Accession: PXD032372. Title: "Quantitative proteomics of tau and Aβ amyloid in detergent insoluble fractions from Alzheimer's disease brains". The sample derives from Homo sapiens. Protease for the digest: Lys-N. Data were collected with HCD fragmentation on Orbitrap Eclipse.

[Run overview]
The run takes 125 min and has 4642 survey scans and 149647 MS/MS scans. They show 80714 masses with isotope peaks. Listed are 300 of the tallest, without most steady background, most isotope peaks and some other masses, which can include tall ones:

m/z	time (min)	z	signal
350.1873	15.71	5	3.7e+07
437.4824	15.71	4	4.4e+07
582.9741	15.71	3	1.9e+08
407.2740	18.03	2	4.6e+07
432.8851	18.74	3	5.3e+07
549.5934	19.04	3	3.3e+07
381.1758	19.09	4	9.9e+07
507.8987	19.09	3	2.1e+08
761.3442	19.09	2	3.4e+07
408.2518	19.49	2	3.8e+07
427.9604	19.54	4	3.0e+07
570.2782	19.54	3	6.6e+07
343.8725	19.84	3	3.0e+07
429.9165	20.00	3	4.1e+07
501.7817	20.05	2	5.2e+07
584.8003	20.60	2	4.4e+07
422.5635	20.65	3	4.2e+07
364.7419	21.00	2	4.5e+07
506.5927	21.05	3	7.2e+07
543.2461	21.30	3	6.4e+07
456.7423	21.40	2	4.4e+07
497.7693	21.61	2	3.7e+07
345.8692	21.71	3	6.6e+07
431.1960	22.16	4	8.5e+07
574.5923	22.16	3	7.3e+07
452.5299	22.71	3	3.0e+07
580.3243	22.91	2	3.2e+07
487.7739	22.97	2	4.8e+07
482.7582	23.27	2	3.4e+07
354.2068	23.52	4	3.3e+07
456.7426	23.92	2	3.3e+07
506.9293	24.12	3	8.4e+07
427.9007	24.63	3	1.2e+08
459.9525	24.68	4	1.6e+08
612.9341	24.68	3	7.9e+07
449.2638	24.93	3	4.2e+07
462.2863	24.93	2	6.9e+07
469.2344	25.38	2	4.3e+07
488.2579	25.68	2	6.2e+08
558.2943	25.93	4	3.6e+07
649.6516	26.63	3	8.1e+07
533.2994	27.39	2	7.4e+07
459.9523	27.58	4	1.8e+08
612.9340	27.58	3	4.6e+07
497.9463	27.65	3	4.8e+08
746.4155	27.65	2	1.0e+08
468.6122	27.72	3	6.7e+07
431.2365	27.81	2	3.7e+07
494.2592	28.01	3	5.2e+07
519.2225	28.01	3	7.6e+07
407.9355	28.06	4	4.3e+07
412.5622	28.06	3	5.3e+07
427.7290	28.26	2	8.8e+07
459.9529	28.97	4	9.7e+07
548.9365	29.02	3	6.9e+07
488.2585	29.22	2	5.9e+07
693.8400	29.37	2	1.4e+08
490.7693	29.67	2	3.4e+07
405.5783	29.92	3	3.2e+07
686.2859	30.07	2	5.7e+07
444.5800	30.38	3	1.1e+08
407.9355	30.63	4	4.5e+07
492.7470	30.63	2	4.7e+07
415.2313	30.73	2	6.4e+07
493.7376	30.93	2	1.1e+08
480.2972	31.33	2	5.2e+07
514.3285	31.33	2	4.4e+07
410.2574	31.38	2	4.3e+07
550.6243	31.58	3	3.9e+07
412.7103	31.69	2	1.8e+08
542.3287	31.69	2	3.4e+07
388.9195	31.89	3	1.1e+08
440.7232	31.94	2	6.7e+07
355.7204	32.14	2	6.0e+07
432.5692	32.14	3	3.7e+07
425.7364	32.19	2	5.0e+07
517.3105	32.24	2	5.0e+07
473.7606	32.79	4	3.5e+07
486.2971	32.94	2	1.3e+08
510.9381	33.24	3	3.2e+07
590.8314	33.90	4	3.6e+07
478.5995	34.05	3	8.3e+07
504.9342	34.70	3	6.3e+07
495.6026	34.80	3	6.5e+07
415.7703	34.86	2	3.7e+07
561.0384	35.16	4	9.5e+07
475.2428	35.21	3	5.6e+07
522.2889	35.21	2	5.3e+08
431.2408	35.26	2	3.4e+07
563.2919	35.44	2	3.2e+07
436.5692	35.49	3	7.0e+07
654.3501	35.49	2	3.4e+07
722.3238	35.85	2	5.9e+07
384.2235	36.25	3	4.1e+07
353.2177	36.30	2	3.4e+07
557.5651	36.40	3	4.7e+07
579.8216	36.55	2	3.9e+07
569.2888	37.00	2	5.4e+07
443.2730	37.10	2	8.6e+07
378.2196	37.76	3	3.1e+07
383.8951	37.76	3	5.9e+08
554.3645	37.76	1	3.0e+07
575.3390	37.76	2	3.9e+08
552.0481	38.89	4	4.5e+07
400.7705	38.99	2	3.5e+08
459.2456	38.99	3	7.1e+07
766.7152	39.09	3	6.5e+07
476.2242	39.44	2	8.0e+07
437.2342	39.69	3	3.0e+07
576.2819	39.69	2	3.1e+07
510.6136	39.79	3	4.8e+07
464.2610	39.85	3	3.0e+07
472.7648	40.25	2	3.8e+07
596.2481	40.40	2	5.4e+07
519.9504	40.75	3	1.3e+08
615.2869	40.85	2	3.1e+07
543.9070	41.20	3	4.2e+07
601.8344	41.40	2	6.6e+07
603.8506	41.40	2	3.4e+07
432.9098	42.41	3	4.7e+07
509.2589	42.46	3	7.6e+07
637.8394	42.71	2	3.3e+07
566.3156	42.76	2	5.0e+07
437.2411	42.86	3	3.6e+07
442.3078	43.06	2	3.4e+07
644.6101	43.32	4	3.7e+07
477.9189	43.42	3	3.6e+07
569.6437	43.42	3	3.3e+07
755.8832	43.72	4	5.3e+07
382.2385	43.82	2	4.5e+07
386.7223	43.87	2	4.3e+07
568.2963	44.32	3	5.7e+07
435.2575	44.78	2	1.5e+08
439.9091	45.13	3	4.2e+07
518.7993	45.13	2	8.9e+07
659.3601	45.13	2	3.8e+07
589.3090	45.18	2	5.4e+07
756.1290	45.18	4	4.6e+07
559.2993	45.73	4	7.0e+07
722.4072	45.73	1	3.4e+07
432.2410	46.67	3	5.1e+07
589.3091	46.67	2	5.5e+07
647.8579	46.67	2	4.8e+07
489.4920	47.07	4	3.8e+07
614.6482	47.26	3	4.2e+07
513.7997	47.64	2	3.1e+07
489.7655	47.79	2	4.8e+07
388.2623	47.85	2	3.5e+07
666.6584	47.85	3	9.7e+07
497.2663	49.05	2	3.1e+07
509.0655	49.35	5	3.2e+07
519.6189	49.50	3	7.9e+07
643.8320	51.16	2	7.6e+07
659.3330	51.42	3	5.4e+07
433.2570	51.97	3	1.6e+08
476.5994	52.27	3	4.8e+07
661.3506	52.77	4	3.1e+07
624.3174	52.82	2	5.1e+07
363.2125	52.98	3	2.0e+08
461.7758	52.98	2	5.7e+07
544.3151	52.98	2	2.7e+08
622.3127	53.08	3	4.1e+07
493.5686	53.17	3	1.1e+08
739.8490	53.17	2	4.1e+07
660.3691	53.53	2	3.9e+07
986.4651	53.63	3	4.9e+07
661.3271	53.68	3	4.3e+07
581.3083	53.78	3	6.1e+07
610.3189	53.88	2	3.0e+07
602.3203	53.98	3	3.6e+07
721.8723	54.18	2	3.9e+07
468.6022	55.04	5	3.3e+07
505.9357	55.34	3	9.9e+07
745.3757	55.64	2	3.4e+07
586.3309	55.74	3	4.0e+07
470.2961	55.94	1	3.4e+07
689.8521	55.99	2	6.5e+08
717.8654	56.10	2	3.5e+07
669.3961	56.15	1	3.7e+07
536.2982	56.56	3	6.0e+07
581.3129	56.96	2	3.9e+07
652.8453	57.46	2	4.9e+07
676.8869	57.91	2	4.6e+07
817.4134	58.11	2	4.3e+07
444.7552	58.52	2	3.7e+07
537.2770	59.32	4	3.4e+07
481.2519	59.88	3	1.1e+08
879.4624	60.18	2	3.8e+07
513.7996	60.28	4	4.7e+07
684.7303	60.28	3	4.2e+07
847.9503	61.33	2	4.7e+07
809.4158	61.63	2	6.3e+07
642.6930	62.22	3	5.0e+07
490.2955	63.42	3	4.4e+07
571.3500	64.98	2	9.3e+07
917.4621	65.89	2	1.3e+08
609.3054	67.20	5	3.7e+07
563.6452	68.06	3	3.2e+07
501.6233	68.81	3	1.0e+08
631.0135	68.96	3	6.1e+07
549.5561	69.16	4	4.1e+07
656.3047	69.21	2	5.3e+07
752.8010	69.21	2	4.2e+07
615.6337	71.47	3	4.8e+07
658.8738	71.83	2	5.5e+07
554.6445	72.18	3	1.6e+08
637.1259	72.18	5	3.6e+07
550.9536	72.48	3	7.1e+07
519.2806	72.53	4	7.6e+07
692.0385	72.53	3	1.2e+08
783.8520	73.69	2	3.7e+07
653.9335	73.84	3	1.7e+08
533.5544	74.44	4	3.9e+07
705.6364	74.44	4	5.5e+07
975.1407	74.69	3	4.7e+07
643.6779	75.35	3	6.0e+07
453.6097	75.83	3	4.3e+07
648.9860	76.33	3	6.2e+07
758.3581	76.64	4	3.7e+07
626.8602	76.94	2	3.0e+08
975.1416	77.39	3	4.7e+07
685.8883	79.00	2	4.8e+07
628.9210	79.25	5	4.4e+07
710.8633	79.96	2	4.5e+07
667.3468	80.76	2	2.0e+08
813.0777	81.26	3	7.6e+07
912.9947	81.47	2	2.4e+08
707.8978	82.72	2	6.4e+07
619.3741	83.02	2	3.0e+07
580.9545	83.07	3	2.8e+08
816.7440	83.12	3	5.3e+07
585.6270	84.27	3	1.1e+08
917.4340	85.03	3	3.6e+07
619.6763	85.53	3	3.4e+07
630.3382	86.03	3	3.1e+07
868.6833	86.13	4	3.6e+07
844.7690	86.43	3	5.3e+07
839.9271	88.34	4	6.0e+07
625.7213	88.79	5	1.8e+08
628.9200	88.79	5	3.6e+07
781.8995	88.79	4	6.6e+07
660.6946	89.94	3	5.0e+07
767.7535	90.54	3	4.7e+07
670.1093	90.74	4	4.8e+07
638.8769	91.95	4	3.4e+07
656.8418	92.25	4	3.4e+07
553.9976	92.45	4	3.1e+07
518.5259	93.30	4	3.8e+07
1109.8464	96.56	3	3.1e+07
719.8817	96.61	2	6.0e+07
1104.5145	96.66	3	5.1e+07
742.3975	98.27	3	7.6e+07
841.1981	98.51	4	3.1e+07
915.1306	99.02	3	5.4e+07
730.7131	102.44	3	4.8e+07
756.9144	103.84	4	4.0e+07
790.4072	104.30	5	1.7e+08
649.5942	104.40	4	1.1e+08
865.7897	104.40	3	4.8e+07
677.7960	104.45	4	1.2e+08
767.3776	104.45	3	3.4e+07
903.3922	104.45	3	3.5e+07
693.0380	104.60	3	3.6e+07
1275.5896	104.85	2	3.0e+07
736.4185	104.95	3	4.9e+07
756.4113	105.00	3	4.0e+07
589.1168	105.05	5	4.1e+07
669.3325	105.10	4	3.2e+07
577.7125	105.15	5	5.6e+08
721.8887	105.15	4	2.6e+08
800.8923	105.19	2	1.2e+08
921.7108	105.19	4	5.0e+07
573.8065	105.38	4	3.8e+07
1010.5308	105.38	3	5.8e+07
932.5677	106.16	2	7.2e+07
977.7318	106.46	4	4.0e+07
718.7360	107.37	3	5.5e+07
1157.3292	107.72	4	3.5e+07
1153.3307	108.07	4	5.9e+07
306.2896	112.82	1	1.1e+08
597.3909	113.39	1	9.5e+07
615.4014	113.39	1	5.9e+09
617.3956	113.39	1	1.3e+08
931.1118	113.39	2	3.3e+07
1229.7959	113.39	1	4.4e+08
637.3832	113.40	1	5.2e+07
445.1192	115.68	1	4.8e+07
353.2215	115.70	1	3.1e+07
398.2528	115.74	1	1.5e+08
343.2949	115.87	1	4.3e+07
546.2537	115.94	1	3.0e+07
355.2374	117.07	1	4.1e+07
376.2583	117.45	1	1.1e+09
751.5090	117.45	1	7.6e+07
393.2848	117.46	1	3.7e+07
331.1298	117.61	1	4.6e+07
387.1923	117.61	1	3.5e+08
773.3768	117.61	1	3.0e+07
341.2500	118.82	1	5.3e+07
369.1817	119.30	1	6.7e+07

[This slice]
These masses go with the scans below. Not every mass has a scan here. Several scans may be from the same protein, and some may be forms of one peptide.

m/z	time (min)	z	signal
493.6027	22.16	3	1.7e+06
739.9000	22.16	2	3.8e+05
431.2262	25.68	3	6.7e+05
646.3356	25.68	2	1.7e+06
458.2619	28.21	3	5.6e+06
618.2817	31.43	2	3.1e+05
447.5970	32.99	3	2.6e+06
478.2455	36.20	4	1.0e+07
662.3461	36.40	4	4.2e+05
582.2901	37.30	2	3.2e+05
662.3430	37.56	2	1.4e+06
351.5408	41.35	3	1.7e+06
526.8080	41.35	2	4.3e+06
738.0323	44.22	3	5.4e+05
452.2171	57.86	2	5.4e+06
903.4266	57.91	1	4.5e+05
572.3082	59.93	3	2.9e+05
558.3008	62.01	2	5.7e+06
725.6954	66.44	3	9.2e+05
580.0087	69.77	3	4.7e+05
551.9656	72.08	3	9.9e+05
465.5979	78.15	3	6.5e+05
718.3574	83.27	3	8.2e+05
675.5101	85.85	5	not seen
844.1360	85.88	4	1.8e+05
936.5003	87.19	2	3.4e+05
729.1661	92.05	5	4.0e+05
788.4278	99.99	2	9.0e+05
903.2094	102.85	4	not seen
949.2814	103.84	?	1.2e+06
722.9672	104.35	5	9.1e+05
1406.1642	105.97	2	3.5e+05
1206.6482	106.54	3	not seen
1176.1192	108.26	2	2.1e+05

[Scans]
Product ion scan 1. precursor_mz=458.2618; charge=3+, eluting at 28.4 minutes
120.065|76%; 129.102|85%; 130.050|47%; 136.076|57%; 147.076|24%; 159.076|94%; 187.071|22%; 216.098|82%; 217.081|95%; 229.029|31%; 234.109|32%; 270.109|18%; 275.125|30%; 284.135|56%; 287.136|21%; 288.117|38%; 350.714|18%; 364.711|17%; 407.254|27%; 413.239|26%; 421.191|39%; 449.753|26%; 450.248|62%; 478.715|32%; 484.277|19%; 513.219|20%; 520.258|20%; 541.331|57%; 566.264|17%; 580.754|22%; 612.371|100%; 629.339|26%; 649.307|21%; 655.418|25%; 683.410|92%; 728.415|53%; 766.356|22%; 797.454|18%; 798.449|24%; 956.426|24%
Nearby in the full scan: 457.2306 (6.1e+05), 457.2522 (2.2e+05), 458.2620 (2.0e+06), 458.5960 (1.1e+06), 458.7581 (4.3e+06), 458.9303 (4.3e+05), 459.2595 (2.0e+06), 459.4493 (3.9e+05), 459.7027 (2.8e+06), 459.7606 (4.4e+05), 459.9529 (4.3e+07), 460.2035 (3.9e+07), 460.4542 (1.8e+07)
First choice: KM(ox)FPGLAAPSLPK
Match confidence: likely, 75%
Annotated peaks: 129.102 -> y1-H2O, 520.258 -> b4, 541.331 -> y5, 612.371 -> y6, 683.410 -> y7

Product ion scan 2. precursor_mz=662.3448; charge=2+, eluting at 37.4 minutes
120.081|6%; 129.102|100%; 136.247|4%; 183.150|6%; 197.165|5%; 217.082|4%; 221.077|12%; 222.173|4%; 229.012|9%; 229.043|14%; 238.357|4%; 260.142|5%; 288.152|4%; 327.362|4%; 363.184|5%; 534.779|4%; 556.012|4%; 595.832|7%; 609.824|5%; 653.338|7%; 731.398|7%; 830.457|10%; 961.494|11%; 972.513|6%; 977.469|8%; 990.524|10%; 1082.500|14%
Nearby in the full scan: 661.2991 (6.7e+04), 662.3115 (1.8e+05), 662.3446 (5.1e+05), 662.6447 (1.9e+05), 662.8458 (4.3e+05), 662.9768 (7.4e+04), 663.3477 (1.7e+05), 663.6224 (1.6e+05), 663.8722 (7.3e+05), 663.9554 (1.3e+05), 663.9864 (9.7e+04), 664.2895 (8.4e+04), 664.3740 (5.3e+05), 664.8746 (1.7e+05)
First choice: KISSVSEVMKES
Match confidence: very likely, 90%
Annotated peaks: 217.082 -> y2-H2O, 288.152 -> int. ISS, 363.184 -> y3, 609.824 -> b11^2+, 653.338 -> precursor-H2O^2+, 731.398 -> b7, 830.457 -> b8, 961.494 -> b9, 977.469 -> y9-H2O, 1082.500 -> y10

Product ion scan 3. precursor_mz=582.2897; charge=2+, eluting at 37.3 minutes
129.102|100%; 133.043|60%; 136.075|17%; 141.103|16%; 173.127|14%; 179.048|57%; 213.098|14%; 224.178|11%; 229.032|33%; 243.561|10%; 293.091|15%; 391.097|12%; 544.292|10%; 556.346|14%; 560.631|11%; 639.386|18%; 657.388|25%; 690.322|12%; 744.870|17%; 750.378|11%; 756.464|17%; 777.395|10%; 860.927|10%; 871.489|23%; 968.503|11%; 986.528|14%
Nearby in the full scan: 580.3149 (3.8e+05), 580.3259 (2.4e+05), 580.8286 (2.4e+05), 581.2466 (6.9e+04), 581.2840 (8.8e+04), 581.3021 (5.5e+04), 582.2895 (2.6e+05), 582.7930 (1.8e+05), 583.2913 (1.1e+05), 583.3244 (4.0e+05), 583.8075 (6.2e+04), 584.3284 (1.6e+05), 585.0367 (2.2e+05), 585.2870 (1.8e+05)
First choice: KINSITVDNC(cam)
Match confidence: near certain, 99%
Annotated peaks: 133.043 -> immonium C(cam), 179.048 -> y1, 224.178 -> b2-H2O, 293.091 -> y2, 391.097 -> y3-NH3, 556.346 -> b5, 639.386 -> b6-H2O, 657.388 -> b6, 756.464 -> b7, 871.489 -> b8, 968.503 -> b9-NH3

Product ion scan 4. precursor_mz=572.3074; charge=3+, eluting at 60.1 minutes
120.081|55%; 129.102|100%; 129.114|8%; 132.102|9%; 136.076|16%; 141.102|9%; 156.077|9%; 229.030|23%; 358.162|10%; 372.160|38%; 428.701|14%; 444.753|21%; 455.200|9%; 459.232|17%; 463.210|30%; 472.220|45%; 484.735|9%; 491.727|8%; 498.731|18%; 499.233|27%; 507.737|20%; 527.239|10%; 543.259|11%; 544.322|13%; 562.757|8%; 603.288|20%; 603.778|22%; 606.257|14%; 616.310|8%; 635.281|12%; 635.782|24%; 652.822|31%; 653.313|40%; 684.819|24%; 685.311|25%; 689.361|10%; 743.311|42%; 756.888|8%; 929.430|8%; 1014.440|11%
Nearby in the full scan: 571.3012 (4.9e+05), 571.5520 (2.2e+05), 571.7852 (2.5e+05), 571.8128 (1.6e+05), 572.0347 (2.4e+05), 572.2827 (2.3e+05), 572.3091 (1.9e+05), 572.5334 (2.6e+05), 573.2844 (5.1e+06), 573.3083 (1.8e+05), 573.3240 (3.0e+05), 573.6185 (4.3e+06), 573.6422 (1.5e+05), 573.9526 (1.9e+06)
First choice: KEREEAWVKIENLA
Match confidence: long shot, 35%
Competing matches: KQYWKAKQAKQGNH, long shot, 10%
Different peptides fit this precursor.
Annotated peaks, taking the likeliest candidate: 129.114 -> immonium R, 756.888 -> b12^2+, 929.430 -> b7

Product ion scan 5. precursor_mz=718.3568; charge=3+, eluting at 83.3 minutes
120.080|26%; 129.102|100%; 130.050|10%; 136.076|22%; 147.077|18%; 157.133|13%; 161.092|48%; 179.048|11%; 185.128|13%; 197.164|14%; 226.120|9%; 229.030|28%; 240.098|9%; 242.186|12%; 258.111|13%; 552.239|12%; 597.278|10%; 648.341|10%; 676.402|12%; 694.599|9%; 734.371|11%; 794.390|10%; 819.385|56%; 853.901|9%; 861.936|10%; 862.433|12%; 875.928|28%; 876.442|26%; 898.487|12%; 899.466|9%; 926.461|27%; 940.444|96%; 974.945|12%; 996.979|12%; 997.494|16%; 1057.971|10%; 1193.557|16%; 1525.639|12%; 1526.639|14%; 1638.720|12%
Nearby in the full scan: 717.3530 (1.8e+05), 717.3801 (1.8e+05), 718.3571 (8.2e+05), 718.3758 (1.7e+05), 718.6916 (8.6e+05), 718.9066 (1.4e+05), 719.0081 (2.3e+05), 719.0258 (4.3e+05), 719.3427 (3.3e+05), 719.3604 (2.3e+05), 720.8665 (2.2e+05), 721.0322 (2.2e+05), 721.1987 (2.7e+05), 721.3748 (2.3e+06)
First choice: KLLSYASYC(cam)IEHGDLELAA
Match confidence: very likely, 90%
Annotated peaks: 136.076 -> immonium Y, 161.092 -> y2, 242.186 -> b2, 676.402 -> b6, 819.385 -> b14^2+, 875.928 -> b15^2+, 940.444 -> b16^2+

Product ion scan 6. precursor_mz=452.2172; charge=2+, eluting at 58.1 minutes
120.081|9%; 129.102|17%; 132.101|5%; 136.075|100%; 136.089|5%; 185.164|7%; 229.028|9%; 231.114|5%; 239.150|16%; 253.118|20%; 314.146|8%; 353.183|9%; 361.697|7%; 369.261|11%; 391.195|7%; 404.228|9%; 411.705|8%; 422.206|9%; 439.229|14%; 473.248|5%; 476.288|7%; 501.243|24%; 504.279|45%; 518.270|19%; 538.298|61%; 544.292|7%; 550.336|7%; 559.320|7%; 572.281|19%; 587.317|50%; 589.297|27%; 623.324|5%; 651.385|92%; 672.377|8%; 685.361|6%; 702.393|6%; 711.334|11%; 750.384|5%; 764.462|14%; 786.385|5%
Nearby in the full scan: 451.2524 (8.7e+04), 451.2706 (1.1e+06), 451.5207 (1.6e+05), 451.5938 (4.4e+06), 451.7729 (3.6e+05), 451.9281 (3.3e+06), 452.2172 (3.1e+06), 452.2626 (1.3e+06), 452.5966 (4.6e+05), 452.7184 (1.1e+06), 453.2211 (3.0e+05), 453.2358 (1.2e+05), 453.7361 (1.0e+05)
First choice: KFDLM(ox)YA
Match confidence: very likely, 90%
Annotated peaks: 120.081 -> immonium F, 136.075 -> immonium Y, 253.118 -> y2, 391.195 -> b3, 476.288 -> a4, 504.279 -> b4, 587.317 -> b5-CH4SO, 711.334 -> y6-CH4SO, 750.384 -> b6-CH4SO
Probable second peptide in the scan: KFQNALLVRYT, 3+, precursor 451.59. Ions: 404.228 -> b3, 439.229 -> y3, 518.270 -> b4, 538.298 -> y4, 651.385 -> y5, 702.393 -> b6, 764.462 -> y6

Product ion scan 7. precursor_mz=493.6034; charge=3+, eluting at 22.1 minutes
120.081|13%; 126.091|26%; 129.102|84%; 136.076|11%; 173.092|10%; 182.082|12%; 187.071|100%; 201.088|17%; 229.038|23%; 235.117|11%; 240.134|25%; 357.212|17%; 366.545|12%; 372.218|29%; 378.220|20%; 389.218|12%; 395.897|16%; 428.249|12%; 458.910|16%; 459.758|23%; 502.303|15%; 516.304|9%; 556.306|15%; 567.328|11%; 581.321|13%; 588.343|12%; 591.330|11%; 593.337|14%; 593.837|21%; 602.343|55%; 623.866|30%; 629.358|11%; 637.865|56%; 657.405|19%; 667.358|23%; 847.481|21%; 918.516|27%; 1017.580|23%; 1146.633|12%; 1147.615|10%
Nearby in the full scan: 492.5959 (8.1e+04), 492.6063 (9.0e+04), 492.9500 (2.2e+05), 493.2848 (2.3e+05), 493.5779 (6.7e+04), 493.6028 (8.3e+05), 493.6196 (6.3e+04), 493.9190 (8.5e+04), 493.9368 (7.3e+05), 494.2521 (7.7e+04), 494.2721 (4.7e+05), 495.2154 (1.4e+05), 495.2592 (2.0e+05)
First choice: KEVAGAKPHITAAEG
Match confidence: near certain, 99%
Annotated peaks: 173.092 -> int. TA, 187.071 -> y2-H2O, 201.088 -> int. AE, 235.117 -> int. PH, 240.134 -> b2-H2O, 357.212 -> b3, 428.249 -> b4, 459.758 -> b9^2+, 516.304 -> b10^2+, 556.306 -> b6, 593.337 -> b12-H2O^2+, 593.837 -> b12-NH3^2+, 602.343 -> b12^2+, 629.358 -> b13-NH3^2+, 637.865 -> b13^2+, 918.516 -> b9

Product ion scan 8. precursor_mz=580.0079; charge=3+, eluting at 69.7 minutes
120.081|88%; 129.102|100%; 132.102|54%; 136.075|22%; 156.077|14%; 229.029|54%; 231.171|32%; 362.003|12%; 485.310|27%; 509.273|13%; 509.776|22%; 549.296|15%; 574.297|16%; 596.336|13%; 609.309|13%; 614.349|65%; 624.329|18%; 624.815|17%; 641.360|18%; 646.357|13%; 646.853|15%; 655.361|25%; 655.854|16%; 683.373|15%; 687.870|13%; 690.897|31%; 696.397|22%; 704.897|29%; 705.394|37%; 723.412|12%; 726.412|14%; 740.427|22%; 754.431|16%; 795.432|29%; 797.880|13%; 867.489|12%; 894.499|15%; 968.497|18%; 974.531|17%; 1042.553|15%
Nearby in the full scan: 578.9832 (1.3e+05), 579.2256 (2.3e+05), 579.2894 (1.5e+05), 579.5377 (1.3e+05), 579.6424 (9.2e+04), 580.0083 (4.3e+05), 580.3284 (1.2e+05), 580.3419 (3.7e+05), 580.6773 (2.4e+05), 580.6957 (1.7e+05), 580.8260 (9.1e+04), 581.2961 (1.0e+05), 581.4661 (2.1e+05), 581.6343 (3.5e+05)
First choice: KTVGVEPAADGKGVVVVI
Match confidence: very likely, 90%
Annotated peaks: 132.102 -> y1, 231.171 -> y2, 485.310 -> b5, 596.336 -> b6-H2O, 614.349 -> b6, 646.357 -> b14-H2O^2+, 646.853 -> b14-NH3^2+, 655.361 -> b14^2+, 696.397 -> y15-H2O^2+, 704.897 -> b15^2+, 705.394 -> y15^2+, 754.431 -> b16^2+, 968.497 -> b10

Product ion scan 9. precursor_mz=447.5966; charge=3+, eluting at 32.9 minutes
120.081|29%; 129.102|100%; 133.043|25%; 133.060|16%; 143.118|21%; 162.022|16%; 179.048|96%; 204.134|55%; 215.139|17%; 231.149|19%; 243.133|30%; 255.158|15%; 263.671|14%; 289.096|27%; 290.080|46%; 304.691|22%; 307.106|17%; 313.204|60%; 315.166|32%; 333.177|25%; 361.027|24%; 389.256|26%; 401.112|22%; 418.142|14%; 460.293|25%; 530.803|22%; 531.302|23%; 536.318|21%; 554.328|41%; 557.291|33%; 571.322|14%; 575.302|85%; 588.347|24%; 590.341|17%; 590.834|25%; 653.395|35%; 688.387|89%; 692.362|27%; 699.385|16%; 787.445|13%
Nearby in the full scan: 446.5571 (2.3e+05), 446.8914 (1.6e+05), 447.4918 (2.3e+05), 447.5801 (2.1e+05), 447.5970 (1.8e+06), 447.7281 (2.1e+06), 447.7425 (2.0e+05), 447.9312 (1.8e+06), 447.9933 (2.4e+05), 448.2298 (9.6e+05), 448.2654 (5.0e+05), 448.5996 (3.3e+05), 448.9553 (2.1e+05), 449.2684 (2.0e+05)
First choice: KKEPAVLELEGK
Match confidence: near certain, 99%
Annotated peaks: 129.102 -> b2^2+, 204.134 -> y2, 215.139 -> int. LE-CO, 243.133 -> int. LE, 315.166 -> y3-H2O, 333.177 -> y3, 536.318 -> b5-H2O, 554.328 -> b5, 557.291 -> y5-H2O, 575.302 -> y5, 653.395 -> b6, 688.387 -> y6

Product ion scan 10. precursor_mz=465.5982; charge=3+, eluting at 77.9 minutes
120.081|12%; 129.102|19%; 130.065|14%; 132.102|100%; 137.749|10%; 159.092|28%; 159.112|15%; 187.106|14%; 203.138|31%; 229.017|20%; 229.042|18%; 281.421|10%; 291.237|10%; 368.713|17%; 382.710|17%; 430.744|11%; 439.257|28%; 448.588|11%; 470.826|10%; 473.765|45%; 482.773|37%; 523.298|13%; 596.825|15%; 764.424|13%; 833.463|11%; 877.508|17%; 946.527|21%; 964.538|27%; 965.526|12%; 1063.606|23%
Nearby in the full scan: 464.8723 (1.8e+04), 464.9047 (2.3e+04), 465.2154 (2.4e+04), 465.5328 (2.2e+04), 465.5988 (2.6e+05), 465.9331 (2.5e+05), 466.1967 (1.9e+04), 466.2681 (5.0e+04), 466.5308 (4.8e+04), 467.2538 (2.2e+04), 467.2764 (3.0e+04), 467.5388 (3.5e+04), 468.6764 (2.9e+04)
First choice: KAHQLWLSVEAL
Match confidence: near certain, 99%
Annotated peaks: 132.102 -> y1, 159.092 -> immonium W, 159.112 -> int. SV-CO, 187.106 -> int. SV, 203.138 -> y2, 382.710 -> b6^2+, 430.744 -> b7-NH3^2+, 439.257 -> b7^2+, 473.765 -> b8-H2O^2+, 482.773 -> b8^2+, 523.298 -> b9-H2O^2+, 596.825 -> b10^2+, 764.424 -> b6, 877.508 -> b7, 946.527 -> b8-H2O, 964.538 -> b8, 1063.606 -> b9

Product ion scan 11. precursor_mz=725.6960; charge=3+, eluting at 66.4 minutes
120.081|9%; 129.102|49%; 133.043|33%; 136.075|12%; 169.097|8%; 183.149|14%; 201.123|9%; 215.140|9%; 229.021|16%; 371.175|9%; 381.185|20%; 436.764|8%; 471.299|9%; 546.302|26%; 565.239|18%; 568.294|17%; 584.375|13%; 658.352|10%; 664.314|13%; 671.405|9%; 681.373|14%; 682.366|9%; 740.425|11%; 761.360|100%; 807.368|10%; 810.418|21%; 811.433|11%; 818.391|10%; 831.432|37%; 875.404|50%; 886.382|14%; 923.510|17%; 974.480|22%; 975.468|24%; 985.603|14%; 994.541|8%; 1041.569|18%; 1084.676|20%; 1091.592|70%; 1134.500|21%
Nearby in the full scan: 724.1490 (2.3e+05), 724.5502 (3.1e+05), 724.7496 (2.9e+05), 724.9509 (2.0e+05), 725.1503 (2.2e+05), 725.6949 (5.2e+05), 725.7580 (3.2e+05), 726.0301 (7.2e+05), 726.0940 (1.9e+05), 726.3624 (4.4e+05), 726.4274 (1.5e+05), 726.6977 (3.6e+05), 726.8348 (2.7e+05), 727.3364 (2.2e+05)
First choice: KQLTLSC(cam)PLC(cam)VNPVC(cam)RET
Match confidence: near certain, 99%
Annotated peaks: 120.081 -> b2-H2O^2+, 133.043 -> immonium C(cam), 201.123 -> int. LS, 215.140 -> int. LT, 371.175 -> int. C(cam)PL, 381.185 -> y6^2+, 471.299 -> b4, 565.239 -> y4, 584.375 -> b5, 664.314 -> y5, 671.405 -> b6, 761.360 -> y6, 831.432 -> b7, 875.404 -> y7, 974.480 -> y8, 1041.569 -> b9, 1134.500 -> y9
Probable second peptide in the scan: KKISSIQSIVPALEIANAHR, 3+, precursor 725.76. Ions: 568.294 -> y5, 681.373 -> y6, 810.418 -> y7, 923.510 -> y8, 985.603 -> b9, 994.541 -> y9, 1084.676 -> b10, 1091.592 -> y10

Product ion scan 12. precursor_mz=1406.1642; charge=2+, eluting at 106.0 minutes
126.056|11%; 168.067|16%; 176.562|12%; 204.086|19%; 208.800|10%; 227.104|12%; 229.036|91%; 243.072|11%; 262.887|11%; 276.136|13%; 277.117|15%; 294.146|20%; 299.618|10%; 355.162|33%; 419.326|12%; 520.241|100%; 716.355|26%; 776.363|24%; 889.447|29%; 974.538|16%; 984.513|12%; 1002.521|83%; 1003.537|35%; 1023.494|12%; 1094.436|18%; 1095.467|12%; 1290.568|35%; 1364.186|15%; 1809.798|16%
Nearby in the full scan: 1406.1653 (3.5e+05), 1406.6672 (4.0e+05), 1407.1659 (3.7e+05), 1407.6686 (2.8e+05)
First choice: KSSEMNVLIPTEGGDFNEFPVPEQF
Match confidence: very likely, 90%
Annotated peaks: 227.104 -> int. PE, 276.136 -> y2-H2O, 277.117 -> y2-NH3, 294.146 -> y2, 355.162 -> int. PEQ, 520.241 -> y4, 716.355 -> y6, 776.363 -> b7, 889.447 -> b8, 974.538 -> a9, 984.513 -> b9-H2O, 1002.521 -> b9, 1809.798 -> y16

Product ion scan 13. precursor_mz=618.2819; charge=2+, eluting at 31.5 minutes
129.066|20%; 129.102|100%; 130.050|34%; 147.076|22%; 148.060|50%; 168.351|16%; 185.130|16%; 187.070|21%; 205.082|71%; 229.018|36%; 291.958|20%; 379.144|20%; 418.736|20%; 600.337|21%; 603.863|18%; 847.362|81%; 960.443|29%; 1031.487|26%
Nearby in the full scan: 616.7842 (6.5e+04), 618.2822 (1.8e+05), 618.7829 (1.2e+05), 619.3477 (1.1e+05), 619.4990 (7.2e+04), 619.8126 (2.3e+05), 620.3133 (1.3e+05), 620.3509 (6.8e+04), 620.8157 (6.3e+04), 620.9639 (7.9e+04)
First choice: KAAMDNSEIAGE
Match confidence: very likely, 90%
Annotated peaks: 129.066 -> int. AG, 130.050 -> y1-H2O, 148.060 -> y1, 185.130 -> int. IA, 187.070 -> y2-H2O, 205.082 -> y2, 847.362 -> b8, 960.443 -> b9, 1031.487 -> b10

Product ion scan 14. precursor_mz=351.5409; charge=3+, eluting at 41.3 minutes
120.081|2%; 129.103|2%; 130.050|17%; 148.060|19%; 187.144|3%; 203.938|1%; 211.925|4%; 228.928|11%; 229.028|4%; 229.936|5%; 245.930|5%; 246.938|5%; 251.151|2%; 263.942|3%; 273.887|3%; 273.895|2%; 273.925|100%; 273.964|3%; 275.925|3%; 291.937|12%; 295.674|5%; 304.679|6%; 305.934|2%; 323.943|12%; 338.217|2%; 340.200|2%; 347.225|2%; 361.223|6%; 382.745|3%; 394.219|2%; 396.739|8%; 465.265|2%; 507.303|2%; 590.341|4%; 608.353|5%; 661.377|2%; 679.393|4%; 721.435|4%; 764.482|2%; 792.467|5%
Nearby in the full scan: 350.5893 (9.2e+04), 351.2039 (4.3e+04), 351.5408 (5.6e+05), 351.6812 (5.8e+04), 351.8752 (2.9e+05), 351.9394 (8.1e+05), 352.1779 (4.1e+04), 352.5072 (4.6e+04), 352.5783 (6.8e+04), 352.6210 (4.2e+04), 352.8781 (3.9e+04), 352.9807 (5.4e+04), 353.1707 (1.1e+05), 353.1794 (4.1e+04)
First choice: KQHITLALE
Match confidence: near certain, 99%
Annotated peaks: 120.081 -> b2-H2O^2+, 130.050 -> y1-H2O, 148.060 -> y1, 295.674 -> b5-H2O^2+, 304.679 -> b5^2+, 361.223 -> b6^2+, 394.219 -> b3, 396.739 -> b7^2+, 507.303 -> b4, 590.341 -> b5-H2O, 608.353 -> b5, 721.435 -> b6, 764.482 -> a7, 792.467 -> b7

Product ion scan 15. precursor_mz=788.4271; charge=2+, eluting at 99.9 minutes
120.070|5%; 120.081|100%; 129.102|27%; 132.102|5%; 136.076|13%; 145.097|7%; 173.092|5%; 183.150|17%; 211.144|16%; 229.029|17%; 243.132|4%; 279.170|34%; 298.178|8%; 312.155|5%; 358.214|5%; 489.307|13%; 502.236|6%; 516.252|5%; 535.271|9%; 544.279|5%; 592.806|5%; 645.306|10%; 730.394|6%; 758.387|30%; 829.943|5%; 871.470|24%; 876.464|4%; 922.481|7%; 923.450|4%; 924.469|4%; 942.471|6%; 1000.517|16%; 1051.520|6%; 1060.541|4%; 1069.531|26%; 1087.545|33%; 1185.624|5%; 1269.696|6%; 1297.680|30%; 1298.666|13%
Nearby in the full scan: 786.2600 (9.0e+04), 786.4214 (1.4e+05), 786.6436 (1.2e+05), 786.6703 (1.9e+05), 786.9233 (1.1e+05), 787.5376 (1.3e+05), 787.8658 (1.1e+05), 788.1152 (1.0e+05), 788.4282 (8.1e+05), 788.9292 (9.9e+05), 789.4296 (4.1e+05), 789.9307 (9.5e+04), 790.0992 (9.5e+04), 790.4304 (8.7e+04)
First choice: KQVC(cam)EIIESPLFL
Match confidence: near certain, 99%
Annotated peaks: 120.081 -> immonium F, 132.102 -> y1, 183.150 -> int. PL-CO, 211.144 -> int. PL, 243.132 -> int. EI, 279.170 -> y2, 298.178 -> int. SPL, 358.214 -> int. PLF, 489.307 -> y4, 502.236 -> int. VC(cam)EI, 516.252 -> b4, 535.271 -> b9-H2O^2+, 544.279 -> b9^2+, 592.806 -> b10^2+, 645.306 -> b5, 730.394 -> a6, 758.387 -> b6, 871.470 -> b7, 1000.517 -> b8, 1069.531 -> b9-H2O, 1087.545 -> b9, 1297.680 -> b11

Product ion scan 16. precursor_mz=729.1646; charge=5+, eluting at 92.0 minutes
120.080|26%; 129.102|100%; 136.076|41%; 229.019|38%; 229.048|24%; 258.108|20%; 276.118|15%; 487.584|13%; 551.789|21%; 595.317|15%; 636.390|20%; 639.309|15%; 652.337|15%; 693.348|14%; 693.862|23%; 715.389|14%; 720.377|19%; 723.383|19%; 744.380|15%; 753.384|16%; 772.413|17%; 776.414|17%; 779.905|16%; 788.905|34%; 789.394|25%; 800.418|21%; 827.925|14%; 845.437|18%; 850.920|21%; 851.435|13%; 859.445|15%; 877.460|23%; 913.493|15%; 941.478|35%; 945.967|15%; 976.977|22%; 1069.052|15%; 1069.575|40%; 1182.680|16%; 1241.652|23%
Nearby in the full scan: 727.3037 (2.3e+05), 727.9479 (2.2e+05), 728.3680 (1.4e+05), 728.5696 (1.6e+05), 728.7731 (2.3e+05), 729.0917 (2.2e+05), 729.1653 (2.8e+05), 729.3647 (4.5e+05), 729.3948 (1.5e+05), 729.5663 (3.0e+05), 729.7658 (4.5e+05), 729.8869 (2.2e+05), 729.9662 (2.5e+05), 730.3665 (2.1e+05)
First choice: KVQRAVC(cam)M(ox)LSNTTAIAEAWARLDHKFDLM(ox)YA
Match confidence: toss-up, 60%
Annotated peaks: 120.080 -> immonium F, 136.076 -> immonium Y, 551.789 -> b9^2+, 595.317 -> b10^2+, 652.337 -> b11^2+, 693.862 -> b12-H2O^2+, 744.380 -> b13-H2O^2+, 753.384 -> b13^2+, 779.905 -> b14-H2O^2+, 788.905 -> b14^2+, 845.437 -> b15^2+, 976.977 -> y16^2+, 1069.052 -> y18^2+

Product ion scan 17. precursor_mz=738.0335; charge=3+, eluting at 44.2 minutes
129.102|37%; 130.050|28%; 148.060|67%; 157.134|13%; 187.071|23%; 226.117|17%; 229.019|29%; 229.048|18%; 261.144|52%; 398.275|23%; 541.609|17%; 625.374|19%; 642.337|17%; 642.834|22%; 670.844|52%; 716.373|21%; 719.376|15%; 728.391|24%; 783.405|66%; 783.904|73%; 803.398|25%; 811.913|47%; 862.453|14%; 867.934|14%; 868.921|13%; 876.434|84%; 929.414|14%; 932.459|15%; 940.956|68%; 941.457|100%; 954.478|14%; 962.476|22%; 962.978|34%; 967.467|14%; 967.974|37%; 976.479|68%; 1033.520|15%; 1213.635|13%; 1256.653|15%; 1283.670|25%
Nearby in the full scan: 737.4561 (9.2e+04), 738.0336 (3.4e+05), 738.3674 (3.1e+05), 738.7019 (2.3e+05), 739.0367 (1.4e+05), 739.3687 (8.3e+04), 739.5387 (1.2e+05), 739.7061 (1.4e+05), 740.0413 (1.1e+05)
First choice: KEREGTLAQQAAGPQGEEALE
Match confidence: very likely, 90%
Annotated peaks: 130.050 -> y1-H2O, 148.060 -> y1, 187.071 -> int. EG, 226.117 -> int. PQ, 261.144 -> y2, 642.337 -> b12^2+, 642.834 -> b12^2+ isotope, 670.844 -> b13^2+, 719.376 -> b14^2+, 783.405 -> b15^2+, 783.904 -> b15^2+ isotope, 803.398 -> b16-NH3^2+, 811.913 -> b16^2+, 876.434 -> b17^2+, 929.414 -> y9, 940.956 -> b18^2+, 941.457 -> b18^2+ isotope, 967.467 -> b19-H2O^2+, 967.974 -> b19-NH3^2+, 976.479 -> b19^2+, 1283.670 -> b12

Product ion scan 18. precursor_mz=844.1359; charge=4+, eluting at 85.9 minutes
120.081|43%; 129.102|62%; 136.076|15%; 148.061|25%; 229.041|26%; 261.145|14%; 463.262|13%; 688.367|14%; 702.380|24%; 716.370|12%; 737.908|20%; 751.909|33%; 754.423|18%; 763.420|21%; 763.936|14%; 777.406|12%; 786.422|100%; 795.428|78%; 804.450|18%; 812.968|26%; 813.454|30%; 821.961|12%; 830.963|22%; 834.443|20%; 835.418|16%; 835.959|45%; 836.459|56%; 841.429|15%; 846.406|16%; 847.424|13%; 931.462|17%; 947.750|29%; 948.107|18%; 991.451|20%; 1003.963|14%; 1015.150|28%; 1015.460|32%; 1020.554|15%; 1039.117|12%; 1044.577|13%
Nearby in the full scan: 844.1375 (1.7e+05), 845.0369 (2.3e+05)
First choice: KRAFVHWYVGEGMEEGEFSEAREDMAALE
Match confidence: toss-up, 60%
Annotated peaks: 120.081 -> immonium F, 136.076 -> immonium Y, 148.061 -> y1, 261.145 -> y2, 463.262 -> b7^2+

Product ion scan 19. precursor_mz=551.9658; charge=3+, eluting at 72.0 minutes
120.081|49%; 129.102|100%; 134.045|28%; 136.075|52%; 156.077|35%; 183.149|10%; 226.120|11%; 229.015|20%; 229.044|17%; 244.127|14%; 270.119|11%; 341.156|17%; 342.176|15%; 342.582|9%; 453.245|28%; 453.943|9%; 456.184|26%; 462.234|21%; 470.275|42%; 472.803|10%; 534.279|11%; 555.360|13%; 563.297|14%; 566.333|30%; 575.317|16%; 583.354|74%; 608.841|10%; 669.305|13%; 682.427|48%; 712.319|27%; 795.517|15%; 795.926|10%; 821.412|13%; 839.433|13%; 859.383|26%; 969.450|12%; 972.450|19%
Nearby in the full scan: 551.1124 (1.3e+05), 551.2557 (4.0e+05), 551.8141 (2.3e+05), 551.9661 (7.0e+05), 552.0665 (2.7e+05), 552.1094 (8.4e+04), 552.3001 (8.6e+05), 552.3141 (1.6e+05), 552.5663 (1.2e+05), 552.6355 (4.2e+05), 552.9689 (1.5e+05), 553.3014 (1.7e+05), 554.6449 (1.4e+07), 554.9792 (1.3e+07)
First choice: KLNNLVLFDKATYD
Match confidence: very likely, 90%
Annotated peaks: 120.081 -> immonium F, 134.045 -> y1, 136.075 -> immonium Y, 342.176 -> int. LNN, 453.245 -> b4-NH3, 462.234 -> int. FDKA, 470.275 -> b4, 555.360 -> a5, 566.333 -> b5-NH3, 583.354 -> b5, 682.427 -> b6, 712.319 -> y6, 795.517 -> b7, 859.383 -> y7, 972.450 -> y8

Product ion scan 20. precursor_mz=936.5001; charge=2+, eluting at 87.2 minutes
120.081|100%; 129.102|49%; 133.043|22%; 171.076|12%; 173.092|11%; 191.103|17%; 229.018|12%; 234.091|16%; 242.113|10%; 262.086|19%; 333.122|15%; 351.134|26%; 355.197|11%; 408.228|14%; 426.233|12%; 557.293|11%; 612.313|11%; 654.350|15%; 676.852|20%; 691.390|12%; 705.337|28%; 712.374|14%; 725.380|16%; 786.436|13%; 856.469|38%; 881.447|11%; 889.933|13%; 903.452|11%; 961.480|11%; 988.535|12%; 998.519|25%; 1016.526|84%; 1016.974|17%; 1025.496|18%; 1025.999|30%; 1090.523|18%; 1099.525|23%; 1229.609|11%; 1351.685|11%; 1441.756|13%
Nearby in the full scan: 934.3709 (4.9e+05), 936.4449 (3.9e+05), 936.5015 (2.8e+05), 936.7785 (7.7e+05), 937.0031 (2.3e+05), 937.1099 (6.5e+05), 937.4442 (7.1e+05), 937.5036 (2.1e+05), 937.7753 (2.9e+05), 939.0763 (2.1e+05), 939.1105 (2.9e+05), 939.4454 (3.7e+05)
First choice: KTSSAETPTIPLGSAVEAI
Match confidence: very likely, 90%
Annotated peaks: 355.197 -> int. PLGS, 426.233 -> int. PLGSA, 557.293 -> b11^2+, 676.852 -> b14-H2O^2+, 705.337 -> b7, 712.374 -> b15-H2O^2+, 856.469 -> y9, 903.452 -> b9, 988.535 -> a10, 998.519 -> b10-H2O, 1016.526 -> b10, 1441.756 -> b15

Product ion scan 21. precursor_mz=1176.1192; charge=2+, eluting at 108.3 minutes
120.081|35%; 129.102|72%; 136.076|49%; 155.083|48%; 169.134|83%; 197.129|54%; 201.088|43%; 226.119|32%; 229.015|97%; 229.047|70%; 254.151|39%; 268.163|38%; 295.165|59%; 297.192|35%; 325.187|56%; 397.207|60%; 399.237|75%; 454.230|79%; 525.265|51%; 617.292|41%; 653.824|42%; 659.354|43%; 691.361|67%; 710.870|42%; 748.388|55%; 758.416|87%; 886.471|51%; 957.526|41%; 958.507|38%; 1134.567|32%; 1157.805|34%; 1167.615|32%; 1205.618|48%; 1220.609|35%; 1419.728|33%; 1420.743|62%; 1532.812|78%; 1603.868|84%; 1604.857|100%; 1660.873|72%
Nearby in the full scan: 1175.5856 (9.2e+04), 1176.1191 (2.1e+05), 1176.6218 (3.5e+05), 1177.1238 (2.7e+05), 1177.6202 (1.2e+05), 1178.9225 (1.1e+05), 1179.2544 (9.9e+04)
First choice: KAGAAPYVQAFDSLLAGPVAEYL
Match confidence: near certain, 99%
Annotated peaks: 120.081 -> immonium F, 136.076 -> immonium Y, 155.083 -> int. GP, 169.134 -> int. PV-CO, 197.129 -> int. PV, 201.088 -> int. AE, 226.119 -> int. AGP, 254.151 -> int. GPV, 268.163 -> int. PVA, 295.165 -> y2, 325.187 -> int. AGPV, 397.207 -> int. PVAE, 399.237 -> b5, 653.824 -> b13^2+, 659.354 -> b7, 691.361 -> y6, 748.388 -> y7, 758.416 -> b8, 886.471 -> b9, 957.526 -> b10, 1167.615 -> precursor-NH3^2+, 1419.728 -> b14, 1532.812 -> b15, 1603.868 -> b16, 1604.857 -> b16 isotope, 1660.873 -> b17

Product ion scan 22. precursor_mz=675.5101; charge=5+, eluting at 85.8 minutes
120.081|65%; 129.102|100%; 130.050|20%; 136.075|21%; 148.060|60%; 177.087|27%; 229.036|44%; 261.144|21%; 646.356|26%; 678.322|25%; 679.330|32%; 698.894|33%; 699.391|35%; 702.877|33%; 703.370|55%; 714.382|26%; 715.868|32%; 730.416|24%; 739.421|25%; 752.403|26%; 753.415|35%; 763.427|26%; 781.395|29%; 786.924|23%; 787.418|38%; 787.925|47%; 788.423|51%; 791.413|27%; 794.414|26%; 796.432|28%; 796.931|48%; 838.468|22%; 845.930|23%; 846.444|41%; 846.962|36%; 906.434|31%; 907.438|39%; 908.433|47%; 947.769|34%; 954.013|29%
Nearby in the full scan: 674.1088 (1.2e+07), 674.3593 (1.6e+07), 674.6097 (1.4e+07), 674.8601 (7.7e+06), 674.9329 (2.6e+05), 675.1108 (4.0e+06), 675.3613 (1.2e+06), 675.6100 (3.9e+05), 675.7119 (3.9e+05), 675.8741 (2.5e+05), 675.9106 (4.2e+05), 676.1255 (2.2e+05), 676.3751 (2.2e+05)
First choice: KRAFVHWYVGEGMEEGEFSEAREDMAALE
Match confidence: toss-up, 60%
Annotated peaks: 120.081 -> immonium F, 130.050 -> y1-H2O, 136.075 -> immonium Y, 148.060 -> y1, 261.144 -> y2, 715.868 -> b12^2+, 781.395 -> b13^2+

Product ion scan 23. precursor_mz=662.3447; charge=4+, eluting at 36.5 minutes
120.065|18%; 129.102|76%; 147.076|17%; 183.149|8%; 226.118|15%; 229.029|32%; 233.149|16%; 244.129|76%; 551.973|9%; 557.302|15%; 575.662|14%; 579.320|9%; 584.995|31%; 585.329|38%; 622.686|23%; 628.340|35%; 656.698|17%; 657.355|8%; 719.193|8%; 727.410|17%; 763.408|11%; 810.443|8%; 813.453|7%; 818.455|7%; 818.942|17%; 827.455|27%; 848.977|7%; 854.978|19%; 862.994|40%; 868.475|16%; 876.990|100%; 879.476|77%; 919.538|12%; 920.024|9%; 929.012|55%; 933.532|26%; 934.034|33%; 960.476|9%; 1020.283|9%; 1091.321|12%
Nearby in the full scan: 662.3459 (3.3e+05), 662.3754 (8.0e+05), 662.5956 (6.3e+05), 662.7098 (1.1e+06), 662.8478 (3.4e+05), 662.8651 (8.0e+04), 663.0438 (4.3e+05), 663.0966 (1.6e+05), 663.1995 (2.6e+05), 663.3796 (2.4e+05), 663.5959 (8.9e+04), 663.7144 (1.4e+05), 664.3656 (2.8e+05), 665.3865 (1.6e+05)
First choice: KSGAAAAAVTTETAQHAQGAKPQVQPQ
Match confidence: toss-up, 60%
Annotated peaks: 147.076 -> y1, 226.118 -> y2-H2O, 244.129 -> y2, 557.302 -> b7, 628.340 -> b8, 727.410 -> b9, 810.443 -> b10-H2O, 960.476 -> y18^2+

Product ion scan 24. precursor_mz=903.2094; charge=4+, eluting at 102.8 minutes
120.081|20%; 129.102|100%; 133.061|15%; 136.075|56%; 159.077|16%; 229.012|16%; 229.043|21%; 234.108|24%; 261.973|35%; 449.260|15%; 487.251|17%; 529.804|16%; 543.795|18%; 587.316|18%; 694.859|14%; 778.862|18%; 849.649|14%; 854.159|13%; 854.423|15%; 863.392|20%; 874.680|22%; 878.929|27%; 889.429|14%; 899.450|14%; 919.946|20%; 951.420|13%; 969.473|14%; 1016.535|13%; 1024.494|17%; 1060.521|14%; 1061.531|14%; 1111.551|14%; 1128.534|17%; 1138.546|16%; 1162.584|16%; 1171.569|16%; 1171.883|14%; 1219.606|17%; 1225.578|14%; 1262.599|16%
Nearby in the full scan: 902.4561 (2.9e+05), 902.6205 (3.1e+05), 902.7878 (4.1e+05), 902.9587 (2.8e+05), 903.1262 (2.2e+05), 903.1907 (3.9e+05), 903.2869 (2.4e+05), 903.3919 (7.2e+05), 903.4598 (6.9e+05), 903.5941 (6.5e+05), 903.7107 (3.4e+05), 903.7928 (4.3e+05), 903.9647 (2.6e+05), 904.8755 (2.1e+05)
First choice: KVQRAVC(cam)MLSNTTAIAEAWARLDHKFDLMYA
Match confidence: toss-up, 60%
Annotated peaks: 120.081 -> immonium F, 136.075 -> immonium Y, 487.251 -> b8^2+, 543.795 -> b9^2+, 587.316 -> b10^2+, 694.859 -> b12^2+, 1024.494 -> y8, 1111.551 -> y19^2+, 1262.599 -> y22^2+

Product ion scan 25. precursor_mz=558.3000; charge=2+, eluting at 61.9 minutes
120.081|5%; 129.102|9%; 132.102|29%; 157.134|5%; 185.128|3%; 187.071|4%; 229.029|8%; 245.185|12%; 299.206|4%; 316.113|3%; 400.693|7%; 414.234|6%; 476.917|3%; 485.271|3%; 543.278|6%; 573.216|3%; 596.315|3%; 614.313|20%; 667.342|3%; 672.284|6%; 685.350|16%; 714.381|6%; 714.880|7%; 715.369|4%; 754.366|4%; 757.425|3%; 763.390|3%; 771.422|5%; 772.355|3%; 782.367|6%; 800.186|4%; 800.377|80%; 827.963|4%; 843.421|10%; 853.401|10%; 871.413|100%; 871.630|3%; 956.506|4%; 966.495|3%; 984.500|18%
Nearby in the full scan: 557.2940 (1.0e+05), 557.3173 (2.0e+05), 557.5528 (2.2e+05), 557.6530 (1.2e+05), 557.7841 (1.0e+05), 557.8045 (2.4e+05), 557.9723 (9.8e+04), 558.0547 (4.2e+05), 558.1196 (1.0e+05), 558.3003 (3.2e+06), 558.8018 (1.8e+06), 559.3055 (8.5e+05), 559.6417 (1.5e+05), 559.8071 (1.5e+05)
First choice: KAVDEAADALL
Match confidence: near certain, 99%
Annotated peaks: 132.102 -> y1, 157.134 -> int. AL-CO, 185.128 -> int. AL, 187.071 -> int. AD, 245.185 -> y2, 299.206 -> b3, 316.113 -> int. DEA, 400.693 -> b8^2+, 414.234 -> b4, 543.278 -> b5, 614.313 -> b6, 667.342 -> b7-H2O, 685.350 -> b7, 782.367 -> b8-H2O, 800.377 -> b8, 843.421 -> a9, 853.401 -> b9-H2O, 871.413 -> b9, 956.506 -> a10, 966.495 -> b10-H2O, 984.500 -> b10

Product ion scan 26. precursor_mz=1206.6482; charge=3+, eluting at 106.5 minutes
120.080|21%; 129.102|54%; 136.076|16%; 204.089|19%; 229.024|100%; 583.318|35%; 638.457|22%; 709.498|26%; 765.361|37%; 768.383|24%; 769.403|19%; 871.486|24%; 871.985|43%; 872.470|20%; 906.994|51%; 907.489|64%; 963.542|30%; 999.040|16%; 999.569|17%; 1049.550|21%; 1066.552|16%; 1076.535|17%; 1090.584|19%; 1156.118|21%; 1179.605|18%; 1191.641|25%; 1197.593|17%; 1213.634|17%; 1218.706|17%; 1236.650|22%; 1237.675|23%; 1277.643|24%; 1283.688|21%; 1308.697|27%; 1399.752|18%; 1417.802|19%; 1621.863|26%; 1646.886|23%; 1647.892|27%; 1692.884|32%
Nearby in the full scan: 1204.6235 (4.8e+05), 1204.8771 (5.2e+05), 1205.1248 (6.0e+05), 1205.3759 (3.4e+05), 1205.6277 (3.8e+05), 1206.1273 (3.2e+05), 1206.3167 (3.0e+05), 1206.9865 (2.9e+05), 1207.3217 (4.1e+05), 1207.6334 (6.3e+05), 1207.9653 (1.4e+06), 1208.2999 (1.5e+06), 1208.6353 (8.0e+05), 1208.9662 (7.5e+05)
First choice: KSLEDALRQTASVTLQAIAAQN(deam)AAVQAVNAHSNIL
Match confidence: likely, 65%
Competing matches: KSLEDALRQTASVTLQAIAAQ(deam)NAAVQAVNAHSNIL, long shot, 20%
Too few site-determining ions to place the modification firmly.
Annotated peaks, taking the likeliest candidate: 583.318 -> y5, 871.486 -> b16^2+, 871.985 -> b16^2+ isotope, 906.994 -> b17^2+, 907.489 -> b17^2+ isotope, 963.542 -> b18^2+, 999.040 -> b19^2+, 1049.550 -> y10-NH3, 1066.552 -> y10, 1156.118 -> b22^2+, 1191.641 -> b23^2+, 1213.634 -> b11, 1236.650 -> y12, 1399.752 -> b13, 1621.863 -> b32-NH3^2+, 1692.884 -> y17

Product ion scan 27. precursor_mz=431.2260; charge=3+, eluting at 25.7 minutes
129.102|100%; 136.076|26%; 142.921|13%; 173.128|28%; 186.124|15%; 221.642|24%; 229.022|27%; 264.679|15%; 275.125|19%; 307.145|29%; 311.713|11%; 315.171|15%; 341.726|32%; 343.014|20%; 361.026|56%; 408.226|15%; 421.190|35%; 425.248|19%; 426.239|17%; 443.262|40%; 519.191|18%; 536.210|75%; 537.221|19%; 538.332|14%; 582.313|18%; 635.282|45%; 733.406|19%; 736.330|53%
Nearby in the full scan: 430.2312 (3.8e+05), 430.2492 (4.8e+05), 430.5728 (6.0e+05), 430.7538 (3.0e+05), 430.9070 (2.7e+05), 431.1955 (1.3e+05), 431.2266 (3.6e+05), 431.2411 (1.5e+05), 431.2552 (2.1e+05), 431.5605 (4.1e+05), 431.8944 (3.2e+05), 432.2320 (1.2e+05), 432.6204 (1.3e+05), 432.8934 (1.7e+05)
First choice: KINSITVDNC(cam)K
Match confidence: near certain, 99%
Annotated peaks: 129.102 -> y1-H2O, 307.145 -> y2, 421.190 -> y3, 425.248 -> b4-H2O, 426.239 -> b4-NH3, 443.262 -> b4, 519.191 -> y4-NH3, 536.210 -> y4, 538.332 -> b5-H2O, 635.282 -> y5, 736.330 -> y6

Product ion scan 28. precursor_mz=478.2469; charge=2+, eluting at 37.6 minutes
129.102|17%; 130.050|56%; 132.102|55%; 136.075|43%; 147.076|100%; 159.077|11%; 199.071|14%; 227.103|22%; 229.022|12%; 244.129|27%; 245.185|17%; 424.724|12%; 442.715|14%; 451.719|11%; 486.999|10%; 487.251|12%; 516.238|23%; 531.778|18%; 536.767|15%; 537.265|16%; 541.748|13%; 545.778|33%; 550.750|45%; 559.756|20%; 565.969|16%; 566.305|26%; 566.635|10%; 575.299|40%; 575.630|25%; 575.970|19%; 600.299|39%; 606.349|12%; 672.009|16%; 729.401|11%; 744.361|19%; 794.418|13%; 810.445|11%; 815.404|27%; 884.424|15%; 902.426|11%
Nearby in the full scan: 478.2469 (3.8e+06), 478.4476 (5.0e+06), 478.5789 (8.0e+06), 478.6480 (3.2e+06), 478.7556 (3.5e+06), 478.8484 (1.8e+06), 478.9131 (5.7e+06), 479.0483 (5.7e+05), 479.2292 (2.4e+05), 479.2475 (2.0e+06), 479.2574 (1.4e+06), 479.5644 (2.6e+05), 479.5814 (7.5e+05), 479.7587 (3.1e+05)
First choice: unidentified

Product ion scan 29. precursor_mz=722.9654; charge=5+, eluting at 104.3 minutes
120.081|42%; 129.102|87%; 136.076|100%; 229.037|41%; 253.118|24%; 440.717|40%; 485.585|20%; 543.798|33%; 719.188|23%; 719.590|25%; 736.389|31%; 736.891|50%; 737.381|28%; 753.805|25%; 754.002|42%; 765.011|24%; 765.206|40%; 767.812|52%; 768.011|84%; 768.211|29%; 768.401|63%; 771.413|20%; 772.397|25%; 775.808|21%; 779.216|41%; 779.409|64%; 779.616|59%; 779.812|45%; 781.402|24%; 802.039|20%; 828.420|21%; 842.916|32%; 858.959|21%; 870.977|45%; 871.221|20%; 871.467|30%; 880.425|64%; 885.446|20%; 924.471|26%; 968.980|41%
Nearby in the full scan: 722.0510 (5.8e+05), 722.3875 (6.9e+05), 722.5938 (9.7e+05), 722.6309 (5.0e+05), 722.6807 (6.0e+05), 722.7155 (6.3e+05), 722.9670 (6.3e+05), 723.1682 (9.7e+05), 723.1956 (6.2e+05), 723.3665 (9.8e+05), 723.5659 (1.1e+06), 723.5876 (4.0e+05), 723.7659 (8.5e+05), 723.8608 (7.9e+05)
First choice: KVQRAVC(cam)MLSN(deam)TTAIAEAWARLDHKFDLMYA
Match confidence: toss-up, 50%
Annotated peaks: 120.081 -> immonium F, 136.076 -> immonium Y, 253.118 -> y2, 543.798 -> b9^2+, 772.397 -> b14-H2O^2+, 781.402 -> b14^2+, 968.980 -> y16^2+

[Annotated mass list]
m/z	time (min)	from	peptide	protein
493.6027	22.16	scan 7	KEVAGAKPHITAAEG	IMMT
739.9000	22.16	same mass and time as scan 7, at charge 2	KEVAGAKPHITAAEG	IMMT
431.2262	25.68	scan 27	KINSITVDNC(cam)K	CAP1
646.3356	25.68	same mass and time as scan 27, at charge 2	KINSITVDNC(cam)K	CAP1
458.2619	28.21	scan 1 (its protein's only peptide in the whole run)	KM(ox)FPGLAAPSLPK (uncertain)	WIZ, if the peptide is right (rests on one peptide)
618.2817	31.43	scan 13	KAAMDNSEIAGE	IMMT
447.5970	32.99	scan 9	KKEPAVLELEGK	CAP1
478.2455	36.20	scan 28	not assigned	-
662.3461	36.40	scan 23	KSGAAAAAVTTETAQHAQGAKPQVQPQ (uncertain)	FECH, if the peptide is right
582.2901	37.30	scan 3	KINSITVDNC(cam)	CAP1
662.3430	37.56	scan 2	KISSVSEVMKES	IMMT
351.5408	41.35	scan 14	KQHITLALE	IMMT
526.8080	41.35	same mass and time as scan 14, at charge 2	KQHITLALE	IMMT
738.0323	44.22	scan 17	KEREGTLAQQAAGPQGEEALE	MAP7D2
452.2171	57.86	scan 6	KFDLM(ox)YA	TUBA1B (or a close relative)
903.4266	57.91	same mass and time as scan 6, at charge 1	KFDLM(ox)YA	TUBA1B (or a close relative)
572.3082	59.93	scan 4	KEREEAWVKIENLA (only a guess)	PPP2R5C (or a close relative), if the peptide is right
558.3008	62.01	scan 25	KAVDEAADALL	IMMT
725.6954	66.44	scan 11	KQLTLSC(cam)PLC(cam)VNPVC(cam)RET	FECH
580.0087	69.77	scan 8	KTVGVEPAADGKGVVVVI	RPL28
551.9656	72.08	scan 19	KLNNLVLFDKATYD	RPS25
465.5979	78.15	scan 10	KAHQLWLSVEAL	IMMT
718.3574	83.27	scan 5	KLLSYASYC(cam)IEHGDLELAA	IMMT
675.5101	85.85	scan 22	KRAFVHWYVGEGMEEGEFSEAREDMAALE (uncertain)	TUBA1B (or a close relative), if the peptide is right
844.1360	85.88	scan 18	KRAFVHWYVGEGMEEGEFSEAREDMAALE (uncertain)	TUBA1B (or a close relative), if the peptide is right
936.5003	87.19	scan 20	KTSSAETPTIPLGSAVEAI	IMMT
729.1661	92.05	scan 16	KVQRAVC(cam)M(ox)LSNTTAIAEAWARLDHKFDLM(ox)YA (uncertain)	TUBA1B (or a close relative), if the peptide is right
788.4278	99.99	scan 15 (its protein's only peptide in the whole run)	KQVC(cam)EIIESPLFL	COPS6 (rests on one peptide)
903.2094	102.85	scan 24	KVQRAVC(cam)MLSNTTAIAEAWARLDHKFDLMYA (uncertain)	TUBA1B (or a close relative), if the peptide is right
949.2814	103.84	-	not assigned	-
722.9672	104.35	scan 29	KVQRAVC(cam)MLSN(deam)TTAIAEAWARLDHKFDLMYA (only a guess)	TUBA1B (or a close relative), if the peptide is right
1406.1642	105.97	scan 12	KSSEMNVLIPTEGGDFNEFPVPEQF	CAP1
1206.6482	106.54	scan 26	KSLEDALRQTASVTLQAIAAQN(deam)AAVQAVNAHSNIL (site uncertain)	IMMT
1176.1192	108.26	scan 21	KAGAAPYVQAFDSLLAGPVAEYL	CAP1

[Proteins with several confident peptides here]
- Scans 2, 5, 7, 10, 13, 14, 20, 25 and 26: 9 peptides of MICOS complex subunit MIC60 (IMMT, Q16891). These scans cover residues 110-121, 222-268, 286-296, 315-329, 427-435, 565-576, 581-599 and 689-707 of its 758 residues.
- Scans 3, 9, 12, 21 and 27: 5 peptides of Adenylyl cyclase-associated protein 1 (CAP1, Q01518). These scans cover residues 37-59, 316-327, 366-376 and 433-457 of its 475 residues.